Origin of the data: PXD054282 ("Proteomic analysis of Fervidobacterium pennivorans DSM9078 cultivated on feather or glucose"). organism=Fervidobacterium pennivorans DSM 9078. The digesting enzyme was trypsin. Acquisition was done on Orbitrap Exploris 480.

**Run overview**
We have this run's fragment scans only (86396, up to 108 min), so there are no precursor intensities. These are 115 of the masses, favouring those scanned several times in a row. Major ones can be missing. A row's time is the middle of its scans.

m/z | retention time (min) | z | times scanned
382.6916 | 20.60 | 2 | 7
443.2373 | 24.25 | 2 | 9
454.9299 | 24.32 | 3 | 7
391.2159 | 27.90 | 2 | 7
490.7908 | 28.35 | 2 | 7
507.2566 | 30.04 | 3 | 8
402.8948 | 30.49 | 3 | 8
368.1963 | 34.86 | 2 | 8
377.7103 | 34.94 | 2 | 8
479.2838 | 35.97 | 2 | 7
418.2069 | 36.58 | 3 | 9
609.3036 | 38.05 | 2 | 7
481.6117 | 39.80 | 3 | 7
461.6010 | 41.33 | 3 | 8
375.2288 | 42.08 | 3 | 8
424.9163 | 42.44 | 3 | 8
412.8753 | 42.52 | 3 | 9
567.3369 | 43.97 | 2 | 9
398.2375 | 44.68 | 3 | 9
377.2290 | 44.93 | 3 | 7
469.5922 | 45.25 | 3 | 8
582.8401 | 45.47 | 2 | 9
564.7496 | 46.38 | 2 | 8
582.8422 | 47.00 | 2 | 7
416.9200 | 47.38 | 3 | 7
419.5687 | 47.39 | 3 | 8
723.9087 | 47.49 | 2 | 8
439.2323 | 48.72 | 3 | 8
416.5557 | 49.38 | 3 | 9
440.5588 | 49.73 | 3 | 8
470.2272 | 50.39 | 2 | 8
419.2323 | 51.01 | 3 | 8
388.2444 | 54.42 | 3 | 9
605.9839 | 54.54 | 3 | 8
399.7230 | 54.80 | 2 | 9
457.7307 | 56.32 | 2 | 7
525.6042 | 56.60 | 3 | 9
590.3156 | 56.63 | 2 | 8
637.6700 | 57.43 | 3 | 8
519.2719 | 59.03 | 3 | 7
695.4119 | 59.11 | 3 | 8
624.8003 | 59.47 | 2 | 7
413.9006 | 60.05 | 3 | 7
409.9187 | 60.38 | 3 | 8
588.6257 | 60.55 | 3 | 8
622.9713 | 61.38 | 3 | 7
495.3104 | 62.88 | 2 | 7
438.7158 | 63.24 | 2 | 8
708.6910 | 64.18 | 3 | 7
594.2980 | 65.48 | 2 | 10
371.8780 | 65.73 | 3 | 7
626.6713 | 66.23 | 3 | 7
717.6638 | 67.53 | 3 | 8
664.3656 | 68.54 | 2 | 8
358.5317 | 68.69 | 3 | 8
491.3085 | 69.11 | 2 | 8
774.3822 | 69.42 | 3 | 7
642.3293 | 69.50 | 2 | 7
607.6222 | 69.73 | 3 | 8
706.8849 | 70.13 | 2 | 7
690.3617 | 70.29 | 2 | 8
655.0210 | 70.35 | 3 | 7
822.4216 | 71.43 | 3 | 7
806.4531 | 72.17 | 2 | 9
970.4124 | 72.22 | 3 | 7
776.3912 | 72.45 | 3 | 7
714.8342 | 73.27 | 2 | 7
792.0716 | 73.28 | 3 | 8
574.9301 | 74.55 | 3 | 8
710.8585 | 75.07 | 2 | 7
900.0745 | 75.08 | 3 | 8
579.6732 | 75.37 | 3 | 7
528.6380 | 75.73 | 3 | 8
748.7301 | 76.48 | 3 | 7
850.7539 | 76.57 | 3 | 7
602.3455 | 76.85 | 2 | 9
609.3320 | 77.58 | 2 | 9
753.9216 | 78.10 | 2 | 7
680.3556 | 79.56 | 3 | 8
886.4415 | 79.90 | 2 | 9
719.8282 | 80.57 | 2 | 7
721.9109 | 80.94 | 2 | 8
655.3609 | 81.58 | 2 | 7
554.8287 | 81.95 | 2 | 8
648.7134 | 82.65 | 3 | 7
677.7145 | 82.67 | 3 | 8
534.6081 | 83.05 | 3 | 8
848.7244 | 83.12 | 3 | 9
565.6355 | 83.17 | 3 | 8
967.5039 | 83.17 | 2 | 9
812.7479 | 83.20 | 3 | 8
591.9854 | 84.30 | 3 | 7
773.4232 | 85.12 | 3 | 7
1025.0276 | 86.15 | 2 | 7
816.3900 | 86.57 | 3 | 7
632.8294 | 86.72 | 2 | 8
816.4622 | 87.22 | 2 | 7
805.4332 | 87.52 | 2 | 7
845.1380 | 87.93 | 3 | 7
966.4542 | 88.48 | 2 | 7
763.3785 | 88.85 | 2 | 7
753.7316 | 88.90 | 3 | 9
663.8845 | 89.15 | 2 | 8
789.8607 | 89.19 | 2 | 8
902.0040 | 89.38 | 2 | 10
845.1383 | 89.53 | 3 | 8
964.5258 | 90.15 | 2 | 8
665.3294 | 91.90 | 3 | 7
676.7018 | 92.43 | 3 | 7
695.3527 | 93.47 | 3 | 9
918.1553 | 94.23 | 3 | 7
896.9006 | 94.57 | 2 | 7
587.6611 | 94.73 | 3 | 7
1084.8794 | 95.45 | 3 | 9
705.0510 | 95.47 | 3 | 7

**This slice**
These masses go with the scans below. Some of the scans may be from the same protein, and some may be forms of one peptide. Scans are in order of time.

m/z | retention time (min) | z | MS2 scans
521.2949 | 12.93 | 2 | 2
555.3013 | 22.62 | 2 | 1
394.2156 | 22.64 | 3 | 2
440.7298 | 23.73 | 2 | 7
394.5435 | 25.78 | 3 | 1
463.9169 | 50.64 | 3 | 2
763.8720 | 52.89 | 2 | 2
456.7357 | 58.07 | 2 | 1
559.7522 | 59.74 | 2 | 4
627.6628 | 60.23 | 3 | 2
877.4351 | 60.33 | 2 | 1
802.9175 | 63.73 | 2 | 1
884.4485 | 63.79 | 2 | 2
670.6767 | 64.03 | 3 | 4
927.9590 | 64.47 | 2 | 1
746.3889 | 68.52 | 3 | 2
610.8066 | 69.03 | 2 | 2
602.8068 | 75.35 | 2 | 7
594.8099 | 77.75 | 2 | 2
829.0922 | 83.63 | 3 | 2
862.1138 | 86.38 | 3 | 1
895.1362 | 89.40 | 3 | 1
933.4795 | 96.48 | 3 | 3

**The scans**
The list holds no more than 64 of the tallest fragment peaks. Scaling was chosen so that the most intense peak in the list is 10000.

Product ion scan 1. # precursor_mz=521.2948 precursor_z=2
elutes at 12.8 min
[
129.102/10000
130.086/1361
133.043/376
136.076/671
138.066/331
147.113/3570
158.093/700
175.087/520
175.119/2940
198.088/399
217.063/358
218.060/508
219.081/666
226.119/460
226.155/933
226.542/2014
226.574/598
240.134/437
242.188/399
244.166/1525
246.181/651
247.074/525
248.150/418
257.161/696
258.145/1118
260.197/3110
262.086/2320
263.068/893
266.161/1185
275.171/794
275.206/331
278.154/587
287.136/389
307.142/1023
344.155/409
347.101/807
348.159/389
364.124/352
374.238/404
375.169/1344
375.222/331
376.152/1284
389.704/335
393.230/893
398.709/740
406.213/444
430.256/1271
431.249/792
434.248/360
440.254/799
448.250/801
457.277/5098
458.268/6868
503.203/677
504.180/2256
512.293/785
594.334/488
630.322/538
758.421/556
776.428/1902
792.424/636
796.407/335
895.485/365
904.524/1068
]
Leading candidate: HKAEKW(+15.99)VK (highly likely)
From: ABC-type dipeptide transport system, periplasmic component (Ferpe_1837, H9UEE5)
Annotation:
129.102 y1-H2O
130.086 y1-NH3
147.113 y1
246.181 y2
248.150 b2-H2O
266.161 b2
389.704 b6-H2O^2
398.709 b6^2
448.250 y3
512.293 p-H2O^2
594.334 b5
758.421 y6-H2O
776.428 y6
796.407 b6
895.485 b7
904.524 y7

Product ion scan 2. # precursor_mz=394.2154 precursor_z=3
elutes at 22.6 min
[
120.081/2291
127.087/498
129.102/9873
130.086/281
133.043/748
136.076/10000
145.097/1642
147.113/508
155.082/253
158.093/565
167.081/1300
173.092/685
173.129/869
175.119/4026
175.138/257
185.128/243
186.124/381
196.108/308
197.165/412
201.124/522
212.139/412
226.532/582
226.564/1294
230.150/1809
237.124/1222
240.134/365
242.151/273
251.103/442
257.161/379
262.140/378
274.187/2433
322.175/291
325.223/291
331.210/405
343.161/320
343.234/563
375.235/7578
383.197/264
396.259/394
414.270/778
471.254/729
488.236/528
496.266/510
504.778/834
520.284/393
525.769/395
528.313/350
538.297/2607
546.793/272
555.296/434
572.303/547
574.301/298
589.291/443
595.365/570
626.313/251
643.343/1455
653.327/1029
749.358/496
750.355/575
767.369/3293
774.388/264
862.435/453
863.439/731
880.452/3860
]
Leading candidate: ATKINDYTVR (almost certain)
From: ABC-type dipeptide transport system, periplasmic component (Ferpe_1837, H9UEE5)
Annotation:
136.076 Y immonium
145.097 a2
155.082 b2-H2O
158.093 y1-NH3
173.092 b2
173.129 internal TV-CO
175.119 y1
201.124 internal TV
212.139 internal TK-H2O
230.150 internal TK
257.161 y2-NH3
274.187 y2
322.175 b6^2
325.223 internal TKI-H2O
343.161 internal IND
343.234 internal TKI
375.235 y3
396.259 b4-H2O
414.270 b4
471.254 internal KIND
496.266 y8-NH3^2
504.778 y8^2
520.284 y4-H2O
528.313 b5
538.297 y4
546.793 y9-NH3^2
555.296 y9^2
626.313 b6-NH3
643.343 b6
653.327 y5
749.358 y6-H2O
767.369 y6
862.435 y7-H2O
880.452 y7

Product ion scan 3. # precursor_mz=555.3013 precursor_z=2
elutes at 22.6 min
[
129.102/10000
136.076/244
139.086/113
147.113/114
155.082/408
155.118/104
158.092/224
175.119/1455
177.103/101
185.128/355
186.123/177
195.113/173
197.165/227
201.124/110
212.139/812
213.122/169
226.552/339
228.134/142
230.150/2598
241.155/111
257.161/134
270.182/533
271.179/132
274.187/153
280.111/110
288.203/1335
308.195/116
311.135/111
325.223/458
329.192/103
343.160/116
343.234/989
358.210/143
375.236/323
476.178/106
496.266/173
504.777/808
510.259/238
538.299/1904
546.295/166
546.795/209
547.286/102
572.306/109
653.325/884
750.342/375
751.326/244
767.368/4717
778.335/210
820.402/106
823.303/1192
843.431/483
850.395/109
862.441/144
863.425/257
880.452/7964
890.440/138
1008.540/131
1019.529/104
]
Relative to scan 2, this peptide measures about 71.04 Da lighter. Recurring here: that scan's y1, y2, y3, y4, y5, y6, y7 and y8^2. Moved by the same mass: that scan's b4 to 343.234 (b3 here), b6 to 572.306 (b5 here).
Leading candidate: TKINDYTVR (almost certain)
From: ABC-type dipeptide transport system, periplasmic component (Ferpe_1837, H9UEE5)
Annotation:
136.076 Y immonium
158.092 y1-NH3
175.119 y1
201.124 internal TV
212.139 b2-H2O
213.122 b2-NH3
228.134 internal IN
230.150 b2
257.161 y2-NH3
274.187 y2
325.223 b3-H2O
343.160 internal IND
343.234 b3
358.210 y3-NH3
375.236 y3
496.266 y8-NH3^2
504.777 y8^2
538.299 y4
546.295 p-H2O^2
546.795 p-H2O^2 isotope
572.306 b5
653.325 y5
750.342 y6-NH3
767.368 y6
862.441 y7-H2O
863.425 y7-NH3
880.452 y7
1008.540 y8

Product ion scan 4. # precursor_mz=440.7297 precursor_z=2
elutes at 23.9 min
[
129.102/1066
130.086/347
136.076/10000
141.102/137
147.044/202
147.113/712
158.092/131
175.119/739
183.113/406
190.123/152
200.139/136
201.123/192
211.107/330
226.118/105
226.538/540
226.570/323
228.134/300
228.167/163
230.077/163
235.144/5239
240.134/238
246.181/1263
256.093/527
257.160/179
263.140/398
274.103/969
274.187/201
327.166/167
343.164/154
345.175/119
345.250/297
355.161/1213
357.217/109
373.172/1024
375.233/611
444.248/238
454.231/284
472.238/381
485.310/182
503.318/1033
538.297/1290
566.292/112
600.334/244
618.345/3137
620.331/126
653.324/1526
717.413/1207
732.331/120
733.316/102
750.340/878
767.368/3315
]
Compared with scan 3, this peptide measures about 229.14 Da lighter. Shared peaks include scan 3's y1, y2, y3, y4, y5 and y6. Shifted by that mass: scan 3's b5 to 343.164 (b3 here).
Leading candidate: INDYTVR (almost certain)
From: ABC-type dipeptide transport system, periplasmic component (Ferpe_1837, H9UEE5)
Annotation:
136.076 Y immonium
158.092 y1-NH3
175.119 y1
183.113 internal TV-H2O
200.139 a2
201.123 internal TV
211.107 b2-NH3
228.134 b2
230.077 internal ND
257.160 y2-NH3
274.187 y2
327.166 y5^2
343.164 b3
375.233 y3
538.297 y4
653.324 y5
750.340 y6-NH3
767.368 y6
Probable second peptide in the scan: YVDGTVVK [z=2] - y1 147.113, y2 246.181, b2 263.140, y3 345.250, y5 503.318, y6 618.345, y7 717.413

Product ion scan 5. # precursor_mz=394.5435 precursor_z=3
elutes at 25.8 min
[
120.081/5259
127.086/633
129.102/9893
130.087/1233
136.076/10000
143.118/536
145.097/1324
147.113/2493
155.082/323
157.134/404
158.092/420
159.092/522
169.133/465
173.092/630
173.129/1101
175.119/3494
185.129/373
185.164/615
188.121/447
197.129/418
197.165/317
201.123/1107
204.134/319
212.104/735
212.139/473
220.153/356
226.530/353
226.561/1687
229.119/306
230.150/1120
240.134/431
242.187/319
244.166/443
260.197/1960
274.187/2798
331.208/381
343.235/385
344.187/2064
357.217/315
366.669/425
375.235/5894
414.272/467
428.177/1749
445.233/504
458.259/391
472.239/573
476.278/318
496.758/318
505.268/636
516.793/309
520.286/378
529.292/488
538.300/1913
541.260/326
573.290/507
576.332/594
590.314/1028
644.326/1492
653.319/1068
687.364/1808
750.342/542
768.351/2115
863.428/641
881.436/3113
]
Against scan 2, the neutral mass is about 0.98 Da heavier. Shared peaks include that scan's b2, b4, y1, y2, y3, y4 and y5. Moved by the same mass, divided by the ion's charge: scan 2's b5 to 529.292, b6 to 644.326, y6 to 768.351, y7 to 881.436, y8^2 to 505.268.
Leading candidate: ATKIN(+0.98)DYTVR (almost certain)
From: ABC-type dipeptide transport system, periplasmic component (Ferpe_1837, H9UEE5)
Annotation:
136.076 Y immonium
145.097 a2
155.082 b2-H2O
158.092 y1-NH3
173.092 b2
173.129 internal TV-CO
175.119 y1
188.121 y3^2
201.123 internal TV
212.139 internal TK-H2O
229.119 internal IN(+0.98)
230.150 internal TK
242.187 internal KI
274.187 y2
343.235 internal TKI
375.235 y3
414.272 b4
458.259 internal TKIN(+0.98)
472.239 internal KIN(+0.98)D
496.758 y8-NH3^2
505.268 y8^2
520.286 y4-H2O
529.292 b5
538.300 y4
644.326 b6
653.319 y5
750.342 y6-H2O
768.351 y6
863.428 y7-H2O
881.436 y7

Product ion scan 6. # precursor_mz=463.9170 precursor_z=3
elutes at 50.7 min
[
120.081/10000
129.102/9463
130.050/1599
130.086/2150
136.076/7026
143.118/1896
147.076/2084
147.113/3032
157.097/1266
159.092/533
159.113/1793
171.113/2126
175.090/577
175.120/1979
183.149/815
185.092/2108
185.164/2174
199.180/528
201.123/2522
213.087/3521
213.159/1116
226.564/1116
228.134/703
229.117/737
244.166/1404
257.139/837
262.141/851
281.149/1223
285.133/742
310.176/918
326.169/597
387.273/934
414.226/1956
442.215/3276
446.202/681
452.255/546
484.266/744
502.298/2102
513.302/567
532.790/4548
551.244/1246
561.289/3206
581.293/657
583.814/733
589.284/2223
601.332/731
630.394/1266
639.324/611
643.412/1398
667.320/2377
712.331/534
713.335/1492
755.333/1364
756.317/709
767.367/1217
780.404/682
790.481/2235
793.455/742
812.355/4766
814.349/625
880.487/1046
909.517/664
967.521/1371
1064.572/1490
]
Leading candidate: PDIPSSYKDVIR (almost certain)
From: ABC-type dipeptide transport system, periplasmic component (Ferpe_1837, H9UEE5)
Annotation:
136.076 Y immonium
175.120 y1
185.092 a2
213.087 b2
326.169 b3
387.273 y3
484.266 y8^2
502.298 y4
532.790 y9^2
630.394 y5
793.455 y6
880.487 y7
967.521 y8
1064.572 y9

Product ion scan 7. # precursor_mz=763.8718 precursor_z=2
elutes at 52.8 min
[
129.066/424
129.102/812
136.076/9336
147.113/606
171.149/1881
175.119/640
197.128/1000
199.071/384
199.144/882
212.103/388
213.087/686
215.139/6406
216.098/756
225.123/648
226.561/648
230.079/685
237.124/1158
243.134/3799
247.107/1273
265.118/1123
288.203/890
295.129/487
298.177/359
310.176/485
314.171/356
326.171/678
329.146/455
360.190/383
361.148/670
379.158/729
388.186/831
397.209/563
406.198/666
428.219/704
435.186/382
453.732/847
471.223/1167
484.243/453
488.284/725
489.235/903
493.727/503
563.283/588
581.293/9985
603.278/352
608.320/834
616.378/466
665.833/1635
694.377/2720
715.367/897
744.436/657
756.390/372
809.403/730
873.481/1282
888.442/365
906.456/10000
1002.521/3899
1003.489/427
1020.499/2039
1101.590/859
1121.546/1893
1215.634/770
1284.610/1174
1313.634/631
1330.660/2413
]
Leading candidate: EIYTNPDIPSSYK (almost certain)
From: ABC-type dipeptide transport system, periplasmic component (Ferpe_1837, H9UEE5)
Annotation:
129.102 y1-H2O
136.076 Y immonium
147.113 y1
212.103 internal NP
213.087 internal PD
215.139 a2
216.098 internal TN
225.123 b2-H2O
237.124 internal YT-CO
243.134 b2
247.107 internal YT-H2O
265.118 internal YT
298.177 internal IPS
310.176 y2
326.171 internal PDI
361.148 internal YTN-H2O
379.158 internal YTN
388.186 b3-H2O
397.209 y3
406.198 b3
435.186 internal PSSY
453.732 y8^2
484.243 y4
489.235 b4-H2O
563.283 y5-H2O
581.293 y5
603.278 b5-H2O
694.377 y6
809.403 y7
888.442 y8-H2O
906.456 y8
1020.499 y9
1121.546 y10
1284.610 y11

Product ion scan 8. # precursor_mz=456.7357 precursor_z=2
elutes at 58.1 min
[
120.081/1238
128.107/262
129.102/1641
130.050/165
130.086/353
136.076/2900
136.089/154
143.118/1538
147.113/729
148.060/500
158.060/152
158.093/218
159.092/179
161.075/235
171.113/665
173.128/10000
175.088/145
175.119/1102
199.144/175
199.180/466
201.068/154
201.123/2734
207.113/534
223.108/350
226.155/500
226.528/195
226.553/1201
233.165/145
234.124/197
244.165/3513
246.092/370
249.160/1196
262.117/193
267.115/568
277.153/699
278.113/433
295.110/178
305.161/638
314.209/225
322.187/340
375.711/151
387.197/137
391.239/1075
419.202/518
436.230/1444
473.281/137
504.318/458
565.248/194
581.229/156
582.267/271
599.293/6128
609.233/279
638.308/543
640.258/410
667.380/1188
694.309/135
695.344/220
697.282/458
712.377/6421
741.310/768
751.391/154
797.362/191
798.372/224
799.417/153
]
Leading candidate: GGMYIFPK (highly likely)
From: ABC-type dipeptide transport system, periplasmic component (Ferpe_1837, H9UEE5)
Annotation:
120.081 F immonium
129.102 y1-H2O
130.086 y1-NH3
136.076 Y immonium
147.113 y1
226.155 y2-H2O
244.165 y2
246.092 b3
504.318 y4
667.380 y5

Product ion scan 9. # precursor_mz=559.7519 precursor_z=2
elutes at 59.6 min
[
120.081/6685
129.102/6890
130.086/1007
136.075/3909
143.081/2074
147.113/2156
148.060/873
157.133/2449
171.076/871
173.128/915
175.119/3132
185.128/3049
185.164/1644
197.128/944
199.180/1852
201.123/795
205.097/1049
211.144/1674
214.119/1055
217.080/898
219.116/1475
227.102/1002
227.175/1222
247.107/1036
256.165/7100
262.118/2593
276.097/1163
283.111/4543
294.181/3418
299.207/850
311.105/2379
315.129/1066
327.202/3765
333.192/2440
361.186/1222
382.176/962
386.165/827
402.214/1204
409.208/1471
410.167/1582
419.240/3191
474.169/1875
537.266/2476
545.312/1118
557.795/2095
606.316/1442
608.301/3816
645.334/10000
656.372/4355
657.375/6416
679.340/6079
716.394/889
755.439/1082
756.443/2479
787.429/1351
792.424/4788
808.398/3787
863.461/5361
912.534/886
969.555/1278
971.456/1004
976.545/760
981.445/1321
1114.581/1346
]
Leading candidate: M(+15.99)YYPEPFR (almost certain)
From: ABC-type dipeptide transport system, periplasmic component (Ferpe_1837, H9UEE5)
Annotation:
120.081 F immonium
136.075 Y immonium
175.119 y1
247.107 b2-CH4SO
283.111 a2
311.105 b2
402.214 y3-NH3
410.167 b3-CH4SO
419.240 y3
474.169 b3
645.334 y5
808.398 y6
971.456 y7
Probable second peptide in the scan: AAIALAAGADFK [z=2] - b2 143.081, y1 147.113, b3 256.165, y2 294.181, b4 327.202, y3 409.208, y5 537.266, y6 608.301, y7 679.340, y8 792.424, y9 863.461, y10 976.545

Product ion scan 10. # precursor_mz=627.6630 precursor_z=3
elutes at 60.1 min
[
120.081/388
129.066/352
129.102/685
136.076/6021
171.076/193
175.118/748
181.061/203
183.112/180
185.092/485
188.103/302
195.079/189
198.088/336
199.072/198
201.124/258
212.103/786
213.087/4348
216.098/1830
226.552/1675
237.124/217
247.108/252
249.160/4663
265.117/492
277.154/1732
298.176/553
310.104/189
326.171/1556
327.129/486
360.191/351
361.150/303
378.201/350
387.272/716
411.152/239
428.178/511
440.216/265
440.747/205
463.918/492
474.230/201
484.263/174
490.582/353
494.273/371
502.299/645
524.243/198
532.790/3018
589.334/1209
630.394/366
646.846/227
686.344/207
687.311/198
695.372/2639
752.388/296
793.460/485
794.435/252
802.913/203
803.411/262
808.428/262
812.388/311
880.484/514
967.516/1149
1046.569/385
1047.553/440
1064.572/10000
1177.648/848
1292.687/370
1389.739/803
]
Against scan 6, this peptide measures about 491.24 Da heavier. Recurring here: scan 6's y4, y5, y6, y7, y8, y8^2, y9 and y9^2.
Leading candidate: IYTNPDIPSSYKDVIR (almost certain)
From: ABC-type dipeptide transport system, periplasmic component (Ferpe_1837, H9UEE5)
Annotation:
136.076 Y immonium
175.118 y1
185.092 internal PS
188.103 internal TN-CO
198.088 internal TN-H2O
212.103 internal NP
213.087 internal PD
216.098 internal TN
237.124 internal YT-CO
247.108 internal YT-H2O
249.160 a2
265.117 internal YT
277.154 b2
298.176 internal IPS
326.171 internal PDI
327.129 internal NPD
360.191 b3-H2O
378.201 b3
387.272 y3
428.178 internal TNPD
440.216 internal NPDI
440.747 y7^2
474.230 b4-H2O
484.263 y8^2
502.299 y4
532.790 y9^2
589.334 y10^2
630.394 y5
646.846 y11^2
695.372 y12^2
752.388 y13^2
793.460 y6
802.913 y14^2
803.411 y14^2 isotope
880.484 y7
967.516 y8
1046.569 y9-H2O
1047.553 y9-NH3
1064.572 y9
1177.648 y10
1292.687 y11
1389.739 y12

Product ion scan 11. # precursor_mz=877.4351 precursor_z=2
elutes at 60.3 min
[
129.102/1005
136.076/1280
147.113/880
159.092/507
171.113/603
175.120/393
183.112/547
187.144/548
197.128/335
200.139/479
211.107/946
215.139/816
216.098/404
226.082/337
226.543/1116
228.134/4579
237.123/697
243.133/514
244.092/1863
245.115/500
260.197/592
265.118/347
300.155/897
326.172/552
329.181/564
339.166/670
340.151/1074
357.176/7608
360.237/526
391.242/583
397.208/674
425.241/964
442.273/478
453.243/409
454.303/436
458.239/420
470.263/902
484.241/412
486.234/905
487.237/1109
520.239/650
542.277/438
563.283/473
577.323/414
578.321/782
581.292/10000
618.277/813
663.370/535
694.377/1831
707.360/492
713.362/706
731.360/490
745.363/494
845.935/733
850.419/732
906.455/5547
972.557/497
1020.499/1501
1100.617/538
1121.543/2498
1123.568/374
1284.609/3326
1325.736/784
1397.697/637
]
Against scan 7, this peptide measures about 227.13 Da heavier. Shared peaks include that scan's y3, y4, y5, y6, y8, y9, y10 and y11. Shifted by that mass: scan 7's b2 to 470.263 (b4 here).
Leading candidate: LNEIYTNPDIPSSYK (almost certain)
From: ABC-type dipeptide transport system, periplasmic component (Ferpe_1837, H9UEE5)
Annotation:
129.102 y1-H2O
136.076 Y immonium
147.113 y1
200.139 a2
211.107 b2-NH3
215.139 internal EI-CO
216.098 internal TN
226.082 internal NE-H2O
228.134 b2
237.123 internal YT-CO
243.133 internal EI
244.092 internal NE
265.118 internal YT
326.172 internal PDI
329.181 a3
339.166 b3-H2O
340.151 b3-NH3
357.176 b3
397.208 y3
470.263 b4
484.241 y4
520.239 internal NEIY
563.283 y5-H2O
581.292 y5
694.377 y6
906.455 y8
1020.499 y9
1121.543 y10
1284.609 y11
1397.697 y12

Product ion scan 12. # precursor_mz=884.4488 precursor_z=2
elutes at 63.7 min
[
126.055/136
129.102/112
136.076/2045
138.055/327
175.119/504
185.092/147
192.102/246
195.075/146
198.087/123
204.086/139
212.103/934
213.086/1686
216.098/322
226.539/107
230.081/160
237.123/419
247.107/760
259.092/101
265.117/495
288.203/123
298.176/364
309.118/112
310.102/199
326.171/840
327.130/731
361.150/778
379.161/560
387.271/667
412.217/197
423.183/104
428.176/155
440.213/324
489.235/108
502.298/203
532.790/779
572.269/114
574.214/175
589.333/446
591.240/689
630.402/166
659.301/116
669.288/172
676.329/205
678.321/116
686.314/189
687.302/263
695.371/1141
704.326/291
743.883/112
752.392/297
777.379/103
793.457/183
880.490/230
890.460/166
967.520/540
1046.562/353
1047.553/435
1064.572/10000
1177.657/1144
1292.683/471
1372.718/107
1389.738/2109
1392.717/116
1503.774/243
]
Against scan 10, the neutral mass is about 113.08 Da lighter. Recurring here: that scan's y9, y9^2, y10, y10^2, y11, y12, y12^2 and y13^2. Moved by the same mass: scan 10's b3 to 265.117 (b2 here).
Leading candidate: YTNPDIPSSYKDVIR (almost certain)
From: ABC-type dipeptide transport system, periplasmic component (Ferpe_1837, H9UEE5)
Annotation:
136.076 Y immonium
175.119 y1
185.092 internal PS
198.087 internal TN-H2O
212.103 internal NP
213.086 internal PD
216.098 internal TN
237.123 a2
247.107 b2-H2O
265.117 b2
288.203 y2
298.176 internal IPS
326.171 internal PDI
327.130 internal NPD
361.150 b3-H2O
379.161 b3
387.271 y3
428.176 internal TNPD
440.213 internal NPDI
502.298 y4
532.790 y9^2
574.214 b5-NH3
589.333 y10^2
591.240 b5
676.329 a6
686.314 b6-H2O
687.302 b6-NH3
695.371 y12^2
704.326 b6
743.883 y13-NH3^2
752.392 y13^2
793.457 y6
880.490 y7
967.520 y8
1046.562 y9-H2O
1047.553 y9-NH3
1064.572 y9
1177.657 y10
1292.683 y11
1372.718 y12-NH3
1389.738 y12
1503.774 y13

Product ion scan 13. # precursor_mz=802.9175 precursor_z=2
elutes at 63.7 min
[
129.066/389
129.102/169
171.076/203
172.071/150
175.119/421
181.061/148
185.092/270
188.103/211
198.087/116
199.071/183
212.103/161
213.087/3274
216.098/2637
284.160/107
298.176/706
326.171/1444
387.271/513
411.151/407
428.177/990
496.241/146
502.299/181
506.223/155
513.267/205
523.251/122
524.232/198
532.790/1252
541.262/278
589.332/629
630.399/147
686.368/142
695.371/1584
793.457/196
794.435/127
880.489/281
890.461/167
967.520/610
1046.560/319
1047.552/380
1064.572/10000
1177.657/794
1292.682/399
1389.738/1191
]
Against scan 12, this peptide measures about 163.06 Da lighter. The peaks in common include that scan's y8, y9, y9^2, y10, y10^2, y11, y12 and y12^2. Shifted by that mass: that scan's b3 to 216.098 (b2 here), b5 to 428.177 (b4 here), b6 to 541.262 (b5 here).
Leading candidate: TNPDIPSSYKDVIR (almost certain)
From: ABC-type dipeptide transport system, periplasmic component (Ferpe_1837, H9UEE5)
Annotation:
175.119 y1
185.092 internal PS
188.103 a2
198.087 b2-H2O
199.071 b2-NH3
212.103 internal NP
213.087 internal PD
216.098 b2
298.176 internal IPS
326.171 internal PDI
387.271 y3
411.151 b4-NH3
428.177 b4
502.299 y4
513.267 a5
523.251 b5-H2O
524.232 b5-NH3
532.790 y9^2
541.262 b5
589.332 y10^2
630.399 y5
686.368 y12-H2O^2
695.371 y12^2
793.457 y6
880.489 y7
967.520 y8
1046.560 y9-H2O
1047.552 y9-NH3
1064.572 y9
1177.657 y10
1292.682 y11
1389.738 y12

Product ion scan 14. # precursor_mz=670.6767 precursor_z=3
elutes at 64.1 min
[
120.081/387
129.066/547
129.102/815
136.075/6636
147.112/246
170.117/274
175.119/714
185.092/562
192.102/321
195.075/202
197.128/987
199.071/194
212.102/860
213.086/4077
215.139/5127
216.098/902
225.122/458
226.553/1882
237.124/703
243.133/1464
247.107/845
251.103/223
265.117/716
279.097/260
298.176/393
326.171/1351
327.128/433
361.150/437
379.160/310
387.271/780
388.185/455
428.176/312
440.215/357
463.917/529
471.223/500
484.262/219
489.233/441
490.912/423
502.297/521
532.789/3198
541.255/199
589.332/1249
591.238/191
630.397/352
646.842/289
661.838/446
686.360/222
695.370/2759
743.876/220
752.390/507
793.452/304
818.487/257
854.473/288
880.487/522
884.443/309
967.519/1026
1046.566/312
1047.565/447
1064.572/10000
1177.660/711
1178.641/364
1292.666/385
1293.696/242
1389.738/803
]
Relative to scan 10, the neutral mass is about 129.04 Da heavier. Recurring here: that scan's y9, y9^2, y10, y10^2, y11^2, y12, y12^2 and y13^2.
Leading candidate: EIYTNPDIPSSYKDVIR (almost certain)
From: ABC-type dipeptide transport system, periplasmic component (Ferpe_1837, H9UEE5)
Annotation:
136.075 Y immonium
175.119 y1
185.092 internal PS
212.102 internal NP
213.086 internal PD
215.139 a2
216.098 internal TN
225.122 b2-H2O
237.124 internal YT-CO
243.133 b2
247.107 internal YT-H2O
251.103 internal SY
265.117 internal YT
298.176 internal IPS
326.171 internal PDI
327.128 internal NPD
361.150 internal YTN-H2O
379.160 internal YTN
387.271 y3
388.185 b3-H2O
428.176 internal TNPD
440.215 internal NPDI
484.262 y8^2
489.233 b4-H2O
502.297 y4
532.789 y9^2
589.332 y10^2
630.397 y5
646.842 y11^2
686.360 y12-H2O^2
695.370 y12^2
743.876 y13-NH3^2
752.390 y13^2
793.452 y6
880.487 y7
884.443 y15^2
967.519 y8
1046.566 y9-H2O
1064.572 y9
1177.660 y10
1389.738 y12

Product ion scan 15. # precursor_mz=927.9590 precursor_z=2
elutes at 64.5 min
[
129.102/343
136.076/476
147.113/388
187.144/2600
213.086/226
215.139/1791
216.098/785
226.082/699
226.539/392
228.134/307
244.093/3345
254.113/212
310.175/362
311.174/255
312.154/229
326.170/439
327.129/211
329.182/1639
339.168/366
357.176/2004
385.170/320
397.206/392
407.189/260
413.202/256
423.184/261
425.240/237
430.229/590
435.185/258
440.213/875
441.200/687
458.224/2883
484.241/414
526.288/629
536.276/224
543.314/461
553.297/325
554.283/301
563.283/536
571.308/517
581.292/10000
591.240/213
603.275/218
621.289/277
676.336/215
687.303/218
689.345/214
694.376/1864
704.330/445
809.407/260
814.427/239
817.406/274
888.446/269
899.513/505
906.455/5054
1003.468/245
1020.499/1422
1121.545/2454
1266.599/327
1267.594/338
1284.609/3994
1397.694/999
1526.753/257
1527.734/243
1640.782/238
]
Compared with scan 11, this peptide measures about 101.05 Da heavier. Recurring here: scan 11's y4, y5, y6, y8, y9, y10, y11 and y12. Moved by the same mass: scan 11's b2 to 329.182 (b3 here), b3 to 458.224 (b4 here), b4 to 571.308 (b5 here).
Leading candidate: TLNEIYTNPDIPSSYK (almost certain)
From: ABC-type dipeptide transport system, periplasmic component (Ferpe_1837, H9UEE5)
Annotation:
129.102 y1-H2O
136.076 Y immonium
147.113 y1
187.144 a2
213.086 internal PD
215.139 b2
216.098 internal TN
226.082 internal NE-H2O
228.134 internal LN
244.093 internal NE
310.175 y2
311.174 b3-H2O
312.154 b3-NH3
326.170 internal PDI
327.129 internal NPD
329.182 b3
339.168 internal LNE-H2O
357.176 internal LNE
397.206 y3
413.202 internal DIPS
430.229 a4
435.185 internal PSSY
440.213 b4-H2O
441.200 b4-NH3
458.224 b4
484.241 y4
543.314 a5
553.297 b5-H2O
554.283 b5-NH3
563.283 y5-H2O
571.308 b5
581.292 y5
694.376 y6
809.407 y7
817.406 b7-H2O
888.446 y8-H2O
906.455 y8
1003.468 y9-NH3
1020.499 y9
1121.545 y10
1266.599 y11-H2O
1267.594 y11-NH3
1284.609 y11
1397.694 y12
1527.734 b14-H2O
1640.782 y14

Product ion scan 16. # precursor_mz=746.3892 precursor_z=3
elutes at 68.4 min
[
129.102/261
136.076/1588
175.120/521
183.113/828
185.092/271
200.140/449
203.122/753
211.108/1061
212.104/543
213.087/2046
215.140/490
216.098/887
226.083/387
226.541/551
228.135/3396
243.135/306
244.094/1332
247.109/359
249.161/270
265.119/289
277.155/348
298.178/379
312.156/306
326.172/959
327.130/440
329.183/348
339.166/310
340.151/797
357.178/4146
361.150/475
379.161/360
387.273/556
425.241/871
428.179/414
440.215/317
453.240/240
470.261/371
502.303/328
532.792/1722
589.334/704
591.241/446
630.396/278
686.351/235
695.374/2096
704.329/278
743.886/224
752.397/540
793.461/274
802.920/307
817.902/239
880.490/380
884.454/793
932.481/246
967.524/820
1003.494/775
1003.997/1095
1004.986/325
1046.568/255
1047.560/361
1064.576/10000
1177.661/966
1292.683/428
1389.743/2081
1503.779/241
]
Relative to scan 14, this peptide measures about 227.14 Da heavier. Recurring here: scan 14's y9, y9^2, y10, y10^2, y12, y12^2, y13^2 and y15^2. Moved by the same mass: that scan's b2 to 470.261 (b4 here).
Leading candidate: LNEIYTNPDIPSSYKDVIR (almost certain)
From: ABC-type dipeptide transport system, periplasmic component (Ferpe_1837, H9UEE5)
Annotation:
136.076 Y immonium
175.120 y1
185.092 internal PS
200.140 a2
211.108 b2-NH3
212.104 internal NP
213.087 internal PD
215.140 internal EI-CO
216.098 internal TN
226.083 internal NE-H2O
228.135 b2
243.135 internal EI
244.094 internal NE
247.109 internal YT-H2O
249.161 internal IY-CO
265.119 internal YT
277.155 internal IY
298.178 internal IPS
326.172 internal PDI
327.130 internal NPD
329.183 a3
339.166 b3-H2O
340.151 b3-NH3
357.178 b3
361.150 internal YTN-H2O
379.161 internal YTN
387.273 y3
428.179 internal TNPD
440.215 internal NPDI
453.240 b4-NH3
470.261 b4
502.303 y4
532.792 y9^2
589.334 y10^2
630.396 y5
695.374 y12^2
743.886 y13-NH3^2
752.397 y13^2
793.461 y6
802.920 y14^2
880.490 y7
884.454 y15^2
932.481 y16-NH3^2
967.524 y8
1046.568 y9-H2O
1047.560 y9-NH3
1064.576 y9
1177.661 y10
1292.683 y11
1389.743 y12
1503.779 y13

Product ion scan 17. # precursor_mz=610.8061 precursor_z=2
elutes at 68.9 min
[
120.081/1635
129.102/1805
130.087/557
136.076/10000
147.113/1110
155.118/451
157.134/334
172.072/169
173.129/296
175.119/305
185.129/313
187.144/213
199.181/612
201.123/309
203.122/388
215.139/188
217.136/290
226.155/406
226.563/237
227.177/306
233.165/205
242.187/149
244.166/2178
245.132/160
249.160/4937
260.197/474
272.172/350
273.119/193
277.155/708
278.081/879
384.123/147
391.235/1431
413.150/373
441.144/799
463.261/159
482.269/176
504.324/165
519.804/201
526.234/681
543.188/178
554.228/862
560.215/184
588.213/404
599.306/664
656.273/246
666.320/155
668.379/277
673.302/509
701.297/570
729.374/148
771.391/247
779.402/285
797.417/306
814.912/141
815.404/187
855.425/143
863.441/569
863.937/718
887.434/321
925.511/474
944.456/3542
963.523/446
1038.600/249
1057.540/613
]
Relative to scan 8, the neutral mass is about 308.14 Da heavier. The peaks in common include that scan's y1, y2 and y4. Shifted by that mass: scan 8's b3 to 554.228 (b5 here).
Leading candidate: YLGGM(+31.99)YIFPK (highly likely)
From: ABC-type dipeptide transport system, periplasmic component (Ferpe_1837, H9UEE5)
Annotation:
120.081 F immonium
129.102 y1-H2O
130.087 y1-NH3
136.076 Y immonium
147.113 y1
226.155 y2-H2O
244.166 y2
249.160 a2
277.155 b2
278.081 internal GGM(+31.99)
384.123 internal GM(+31.99)Y
391.235 y3
441.144 internal GGM(+31.99)Y
504.324 y4
526.234 a5
554.228 b5
887.434 y7
944.456 y8
1057.540 y9

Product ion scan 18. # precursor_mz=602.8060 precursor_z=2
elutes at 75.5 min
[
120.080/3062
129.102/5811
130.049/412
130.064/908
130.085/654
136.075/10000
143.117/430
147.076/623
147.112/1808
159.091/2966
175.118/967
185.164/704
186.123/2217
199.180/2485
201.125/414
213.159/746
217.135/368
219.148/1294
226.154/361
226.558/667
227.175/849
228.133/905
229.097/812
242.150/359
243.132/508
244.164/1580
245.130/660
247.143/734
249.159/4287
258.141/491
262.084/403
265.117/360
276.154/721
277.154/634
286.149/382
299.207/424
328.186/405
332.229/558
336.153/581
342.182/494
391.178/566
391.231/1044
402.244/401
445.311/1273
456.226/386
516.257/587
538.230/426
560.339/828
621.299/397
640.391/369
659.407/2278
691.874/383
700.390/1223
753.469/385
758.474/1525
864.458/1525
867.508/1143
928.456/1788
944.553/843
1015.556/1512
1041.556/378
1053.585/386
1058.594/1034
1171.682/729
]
Relative to scan 17, this peptide measures about 16.00 Da lighter. Shared peaks include that scan's b2, y1, y2 and y3. Shifted by that mass: that scan's b5 to 538.230, y8 to 928.456.
Leading candidate: YLGGM(+15.99)YIFPK (almost certain)
From: ABC-type dipeptide transport system, periplasmic component (Ferpe_1837, H9UEE5)
Annotation:
120.080 F immonium
129.102 y1-H2O
130.085 y1-NH3
136.075 Y immonium
147.112 y1
226.154 y2-H2O
228.133 internal LGG
244.164 y2
249.159 a2
262.084 internal GGM(+15.99)
277.154 b2
391.231 y3
538.230 b5
864.458 y8-CH4SO
928.456 y8

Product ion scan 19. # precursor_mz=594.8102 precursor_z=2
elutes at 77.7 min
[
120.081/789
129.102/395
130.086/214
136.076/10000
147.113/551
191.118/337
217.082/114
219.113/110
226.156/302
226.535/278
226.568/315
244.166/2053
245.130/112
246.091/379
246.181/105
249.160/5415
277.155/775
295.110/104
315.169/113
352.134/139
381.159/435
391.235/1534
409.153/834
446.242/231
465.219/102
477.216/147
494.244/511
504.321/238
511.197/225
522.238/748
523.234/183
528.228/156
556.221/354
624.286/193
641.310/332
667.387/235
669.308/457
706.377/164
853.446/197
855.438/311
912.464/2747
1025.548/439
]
Compared with scan 18, this peptide measures about 15.99 Da lighter. Shared peaks include scan 18's b2, y1, y2 and y3. Shifted by that mass: that scan's b5 to 522.238, y8 to 912.464.
Leading candidate: YLGGMYIFPK (almost certain)
From: ABC-type dipeptide transport system, periplasmic component (Ferpe_1837, H9UEE5)
Annotation:
120.081 F immonium
129.102 y1-H2O
130.086 y1-NH3
136.076 Y immonium
147.113 y1
226.156 y2-H2O
244.166 y2
245.130 internal FP
246.091 internal GGM
249.160 a2
277.155 b2
295.110 internal MY
352.134 internal GMY
391.235 y3
409.153 internal GGMY
465.219 internal GMYI
494.244 a5
504.321 y4
522.238 b5
667.387 y5
855.438 y7
912.464 y8
1025.548 y9

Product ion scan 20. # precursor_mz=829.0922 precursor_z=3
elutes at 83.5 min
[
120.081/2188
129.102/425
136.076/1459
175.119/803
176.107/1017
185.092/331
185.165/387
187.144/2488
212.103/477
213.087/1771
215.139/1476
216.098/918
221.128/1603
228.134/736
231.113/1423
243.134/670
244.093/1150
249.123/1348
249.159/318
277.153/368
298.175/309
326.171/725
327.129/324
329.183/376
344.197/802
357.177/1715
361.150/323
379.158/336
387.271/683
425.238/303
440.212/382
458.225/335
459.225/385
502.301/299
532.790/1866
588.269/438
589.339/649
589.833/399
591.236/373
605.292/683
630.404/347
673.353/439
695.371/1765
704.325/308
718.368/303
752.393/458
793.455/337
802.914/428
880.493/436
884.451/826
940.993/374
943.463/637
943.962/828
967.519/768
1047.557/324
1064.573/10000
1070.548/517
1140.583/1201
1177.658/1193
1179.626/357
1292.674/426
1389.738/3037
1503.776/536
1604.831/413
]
Against scan 16, the neutral mass is about 248.11 Da heavier. The peaks in common include that scan's y10^2, y11, y12, y12^2, y13, y13^2, y14^2 and y15^2. Shifted by that mass: scan 16's b3 to 605.292 (b5 here), b4 to 718.368 (b6 here).
Leading candidate: FTLNEIYTNPDIPSSYKDVIR (almost certain)
From: ABC-type dipeptide transport system, periplasmic component (Ferpe_1837, H9UEE5)
Annotation:
120.081 F immonium
136.076 Y immonium
175.119 y1
185.092 internal PS
187.144 internal TL-CO
212.103 internal NP
213.087 internal PD
215.139 internal TL
216.098 internal TN
221.128 a2
228.134 internal LN
231.113 b2-H2O
243.134 internal EI
244.093 internal NE
249.123 b2
249.159 internal IY-CO
277.153 internal IY
298.175 internal IPS
326.171 internal PDI
327.129 internal NPD
329.183 internal TLN
344.197 b3-H2O
357.177 internal LNE
361.150 internal YTN-H2O
379.158 internal YTN
387.271 y3
440.212 internal NPDI
458.225 internal TLNE
459.225 b4-NH3
502.301 y4
532.790 y9^2
588.269 b5-NH3
589.339 y10^2
605.292 b5
695.371 y12^2
718.368 b6
752.393 y13^2
793.455 y6
802.914 y14^2
880.493 y7
884.451 y15^2
940.993 y16^2
967.519 y8
1047.557 y9-NH3
1064.573 y9
1177.658 y10
1292.674 y11
1389.738 y12
1503.776 y13
1604.831 y14

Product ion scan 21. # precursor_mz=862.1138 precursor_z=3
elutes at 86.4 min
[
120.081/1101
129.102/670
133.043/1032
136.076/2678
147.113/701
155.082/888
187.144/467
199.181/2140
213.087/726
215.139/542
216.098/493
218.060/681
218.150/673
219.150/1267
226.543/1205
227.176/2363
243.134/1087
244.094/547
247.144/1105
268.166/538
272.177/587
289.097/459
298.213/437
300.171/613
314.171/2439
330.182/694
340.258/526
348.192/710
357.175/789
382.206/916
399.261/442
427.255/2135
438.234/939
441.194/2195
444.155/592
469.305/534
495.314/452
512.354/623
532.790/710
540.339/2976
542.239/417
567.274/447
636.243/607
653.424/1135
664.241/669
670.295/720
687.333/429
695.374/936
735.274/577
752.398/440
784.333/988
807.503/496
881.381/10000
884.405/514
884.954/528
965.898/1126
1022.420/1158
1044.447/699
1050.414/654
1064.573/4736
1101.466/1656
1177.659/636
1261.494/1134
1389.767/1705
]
Compared with scan 20, the neutral mass is about 99.06 Da heavier. Recurring here: that scan's y9, y9^2, y10, y12^2 and y13^2. Moved by the same mass: that scan's b2 to 348.192 (b3 here).
Leading candidate: VFTLNEIYTNPDIPSSYKDVIR (highly likely)
From: ABC-type dipeptide transport system, periplasmic component (Ferpe_1837, H9UEE5)
Annotation:
120.081 F immonium
136.076 Y immonium
219.150 a2
247.144 b2
330.182 b3-H2O
348.192 b3
357.175 internal LNE
532.790 y9^2
687.333 b6-NH3
695.374 y12^2
752.398 y13^2
1064.573 y9
1177.659 y10

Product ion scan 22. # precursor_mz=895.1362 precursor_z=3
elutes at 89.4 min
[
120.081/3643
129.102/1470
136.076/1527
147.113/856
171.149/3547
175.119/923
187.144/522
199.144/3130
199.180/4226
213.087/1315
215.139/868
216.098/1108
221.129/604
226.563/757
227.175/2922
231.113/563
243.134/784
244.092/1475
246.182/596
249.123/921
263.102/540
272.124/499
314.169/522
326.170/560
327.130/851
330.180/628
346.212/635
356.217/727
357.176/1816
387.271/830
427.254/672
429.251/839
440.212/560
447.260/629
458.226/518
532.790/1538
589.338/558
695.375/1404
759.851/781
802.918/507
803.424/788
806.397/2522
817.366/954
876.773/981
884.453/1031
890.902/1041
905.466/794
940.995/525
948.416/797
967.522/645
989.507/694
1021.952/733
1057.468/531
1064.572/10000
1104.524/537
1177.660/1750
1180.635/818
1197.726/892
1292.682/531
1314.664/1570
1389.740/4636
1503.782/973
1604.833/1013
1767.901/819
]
Compared with scan 21, the neutral mass is about 99.07 Da heavier. Shared peaks include scan 21's y9, y9^2, y10 and y12^2. Moved by the same mass: scan 21's b2 to 346.212 (b3 here), b3 to 447.260 (b4 here).
Leading candidate: VVFTLNEIYTNPDIPSSYKDVIR (almost certain)
From: ABC-type dipeptide transport system, periplasmic component (Ferpe_1837, H9UEE5)
Annotation:
120.081 F immonium
136.076 Y immonium
171.149 a2
175.119 y1
187.144 internal TL-CO
199.144 b2
213.087 internal PD
215.139 internal TL
216.098 internal TN
221.129 internal FT-CO
231.113 internal FT-H2O
243.134 internal EI
244.092 internal NE
249.123 internal FT
272.124 internal PSS
326.170 internal PDI
327.130 internal NPD
346.212 b3
357.176 internal LNE
387.271 y3
429.251 b4-H2O
440.212 internal NPDI
447.260 b4
458.226 internal TLNE
532.790 y9^2
589.338 y10^2
695.375 y12^2
802.918 y14^2
803.424 b7
884.453 y15^2
940.995 y16^2
967.522 y8
1064.572 y9
1177.660 y10
1180.635 b10
1292.682 y11
1389.740 y12
1503.782 y13
1604.833 y14
1767.901 y15

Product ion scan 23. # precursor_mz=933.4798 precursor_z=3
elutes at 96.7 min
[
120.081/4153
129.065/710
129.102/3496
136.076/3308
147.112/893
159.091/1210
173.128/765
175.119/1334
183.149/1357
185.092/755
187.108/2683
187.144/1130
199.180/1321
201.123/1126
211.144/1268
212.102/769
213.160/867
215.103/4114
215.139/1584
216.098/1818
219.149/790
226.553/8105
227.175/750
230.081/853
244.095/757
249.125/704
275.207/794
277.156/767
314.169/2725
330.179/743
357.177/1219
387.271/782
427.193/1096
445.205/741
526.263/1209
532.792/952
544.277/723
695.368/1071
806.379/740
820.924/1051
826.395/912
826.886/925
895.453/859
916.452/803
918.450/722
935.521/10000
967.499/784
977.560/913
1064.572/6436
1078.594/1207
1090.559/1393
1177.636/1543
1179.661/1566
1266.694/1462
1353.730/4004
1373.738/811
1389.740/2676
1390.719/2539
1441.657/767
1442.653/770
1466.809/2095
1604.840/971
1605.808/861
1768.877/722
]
Relative to scan 22, this peptide measures about 115.03 Da heavier. Recurring here: scan 22's y1, y3, y9, y9^2, y10, y12, y12^2 and y14. Shifted by that mass: scan 22's b2 to 314.169 (b3 here), b7 to 918.450 (b8 here).
Leading candidate: DVVFTLNEIYTNPDIPSSYKDVIR (highly likely)
From: ABC-type dipeptide transport system, periplasmic component (Ferpe_1837, H9UEE5)
Annotation:
120.081 F immonium
136.076 Y immonium
175.119 y1
187.108 a2
215.103 b2
314.169 b3
357.177 internal LNE
387.271 y3
532.792 y9^2
544.277 b5-H2O
695.368 y12^2
918.450 b8
1064.572 y9
1177.636 y10
1389.740 y12
1604.840 y14

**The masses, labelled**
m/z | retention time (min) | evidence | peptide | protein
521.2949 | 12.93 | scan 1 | HKAEKW(+15.99)VK | ABC-type dipeptide transport system, periplasmic component (H9UEE5)
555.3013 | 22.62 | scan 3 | TKINDYTVR | ABC-type dipeptide transport system, periplasmic component (H9UEE5)
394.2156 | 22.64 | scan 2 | ATKINDYTVR | ABC-type dipeptide transport system, periplasmic component (H9UEE5)
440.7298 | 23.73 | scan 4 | INDYTVR | ABC-type dipeptide transport system, periplasmic component (H9UEE5)
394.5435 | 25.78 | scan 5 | ATKIN(+0.98)DYTVR | ABC-type dipeptide transport system, periplasmic component (H9UEE5)
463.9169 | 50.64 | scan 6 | PDIPSSYKDVIR | ABC-type dipeptide transport system, periplasmic component (H9UEE5)
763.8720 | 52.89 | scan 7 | EIYTNPDIPSSYK | ABC-type dipeptide transport system, periplasmic component (H9UEE5)
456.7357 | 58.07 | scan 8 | GGMYIFPK | ABC-type dipeptide transport system, periplasmic component (H9UEE5)
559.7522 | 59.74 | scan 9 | M(+15.99)YYPEPFR | ABC-type dipeptide transport system, periplasmic component (H9UEE5)
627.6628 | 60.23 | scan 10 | IYTNPDIPSSYKDVIR | ABC-type dipeptide transport system, periplasmic component (H9UEE5)
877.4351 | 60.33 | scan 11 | LNEIYTNPDIPSSYK | ABC-type dipeptide transport system, periplasmic component (H9UEE5)
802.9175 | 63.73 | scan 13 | TNPDIPSSYKDVIR | ABC-type dipeptide transport system, periplasmic component (H9UEE5)
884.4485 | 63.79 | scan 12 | YTNPDIPSSYKDVIR | ABC-type dipeptide transport system, periplasmic component (H9UEE5)
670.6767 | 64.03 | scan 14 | EIYTNPDIPSSYKDVIR | ABC-type dipeptide transport system, periplasmic component (H9UEE5)
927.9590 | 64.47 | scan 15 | TLNEIYTNPDIPSSYK | ABC-type dipeptide transport system, periplasmic component (H9UEE5)
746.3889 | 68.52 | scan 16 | LNEIYTNPDIPSSYKDVIR | ABC-type dipeptide transport system, periplasmic component (H9UEE5)
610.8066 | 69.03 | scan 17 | YLGGM(+31.99)YIFPK | ABC-type dipeptide transport system, periplasmic component (H9UEE5)
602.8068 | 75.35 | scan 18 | YLGGM(+15.99)YIFPK | ABC-type dipeptide transport system, periplasmic component (H9UEE5)
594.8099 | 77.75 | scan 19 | YLGGMYIFPK | ABC-type dipeptide transport system, periplasmic component (H9UEE5)
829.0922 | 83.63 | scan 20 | FTLNEIYTNPDIPSSYKDVIR | ABC-type dipeptide transport system, periplasmic component (H9UEE5)
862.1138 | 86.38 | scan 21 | VFTLNEIYTNPDIPSSYKDVIR | ABC-type dipeptide transport system, periplasmic component (H9UEE5)
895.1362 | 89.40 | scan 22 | VVFTLNEIYTNPDIPSSYKDVIR | ABC-type dipeptide transport system, periplasmic component (H9UEE5)
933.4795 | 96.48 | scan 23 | DVVFTLNEIYTNPDIPSSYKDVIR | ABC-type dipeptide transport system, periplasmic component (H9UEE5)

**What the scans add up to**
- Scans 1, 2, 3, 4, 5, 6, 7, 8, 9, 10, 11, 12, 13, 14, 15, 16, 17, 18, 19, 20, 21, 22 and 23: 20 peptides of ABC-type dipeptide transport system, periplasmic component (Ferpe_1837, H9UEE5). These scans cover residues 120-143, 152-169 and 174-191 of its 577 residues.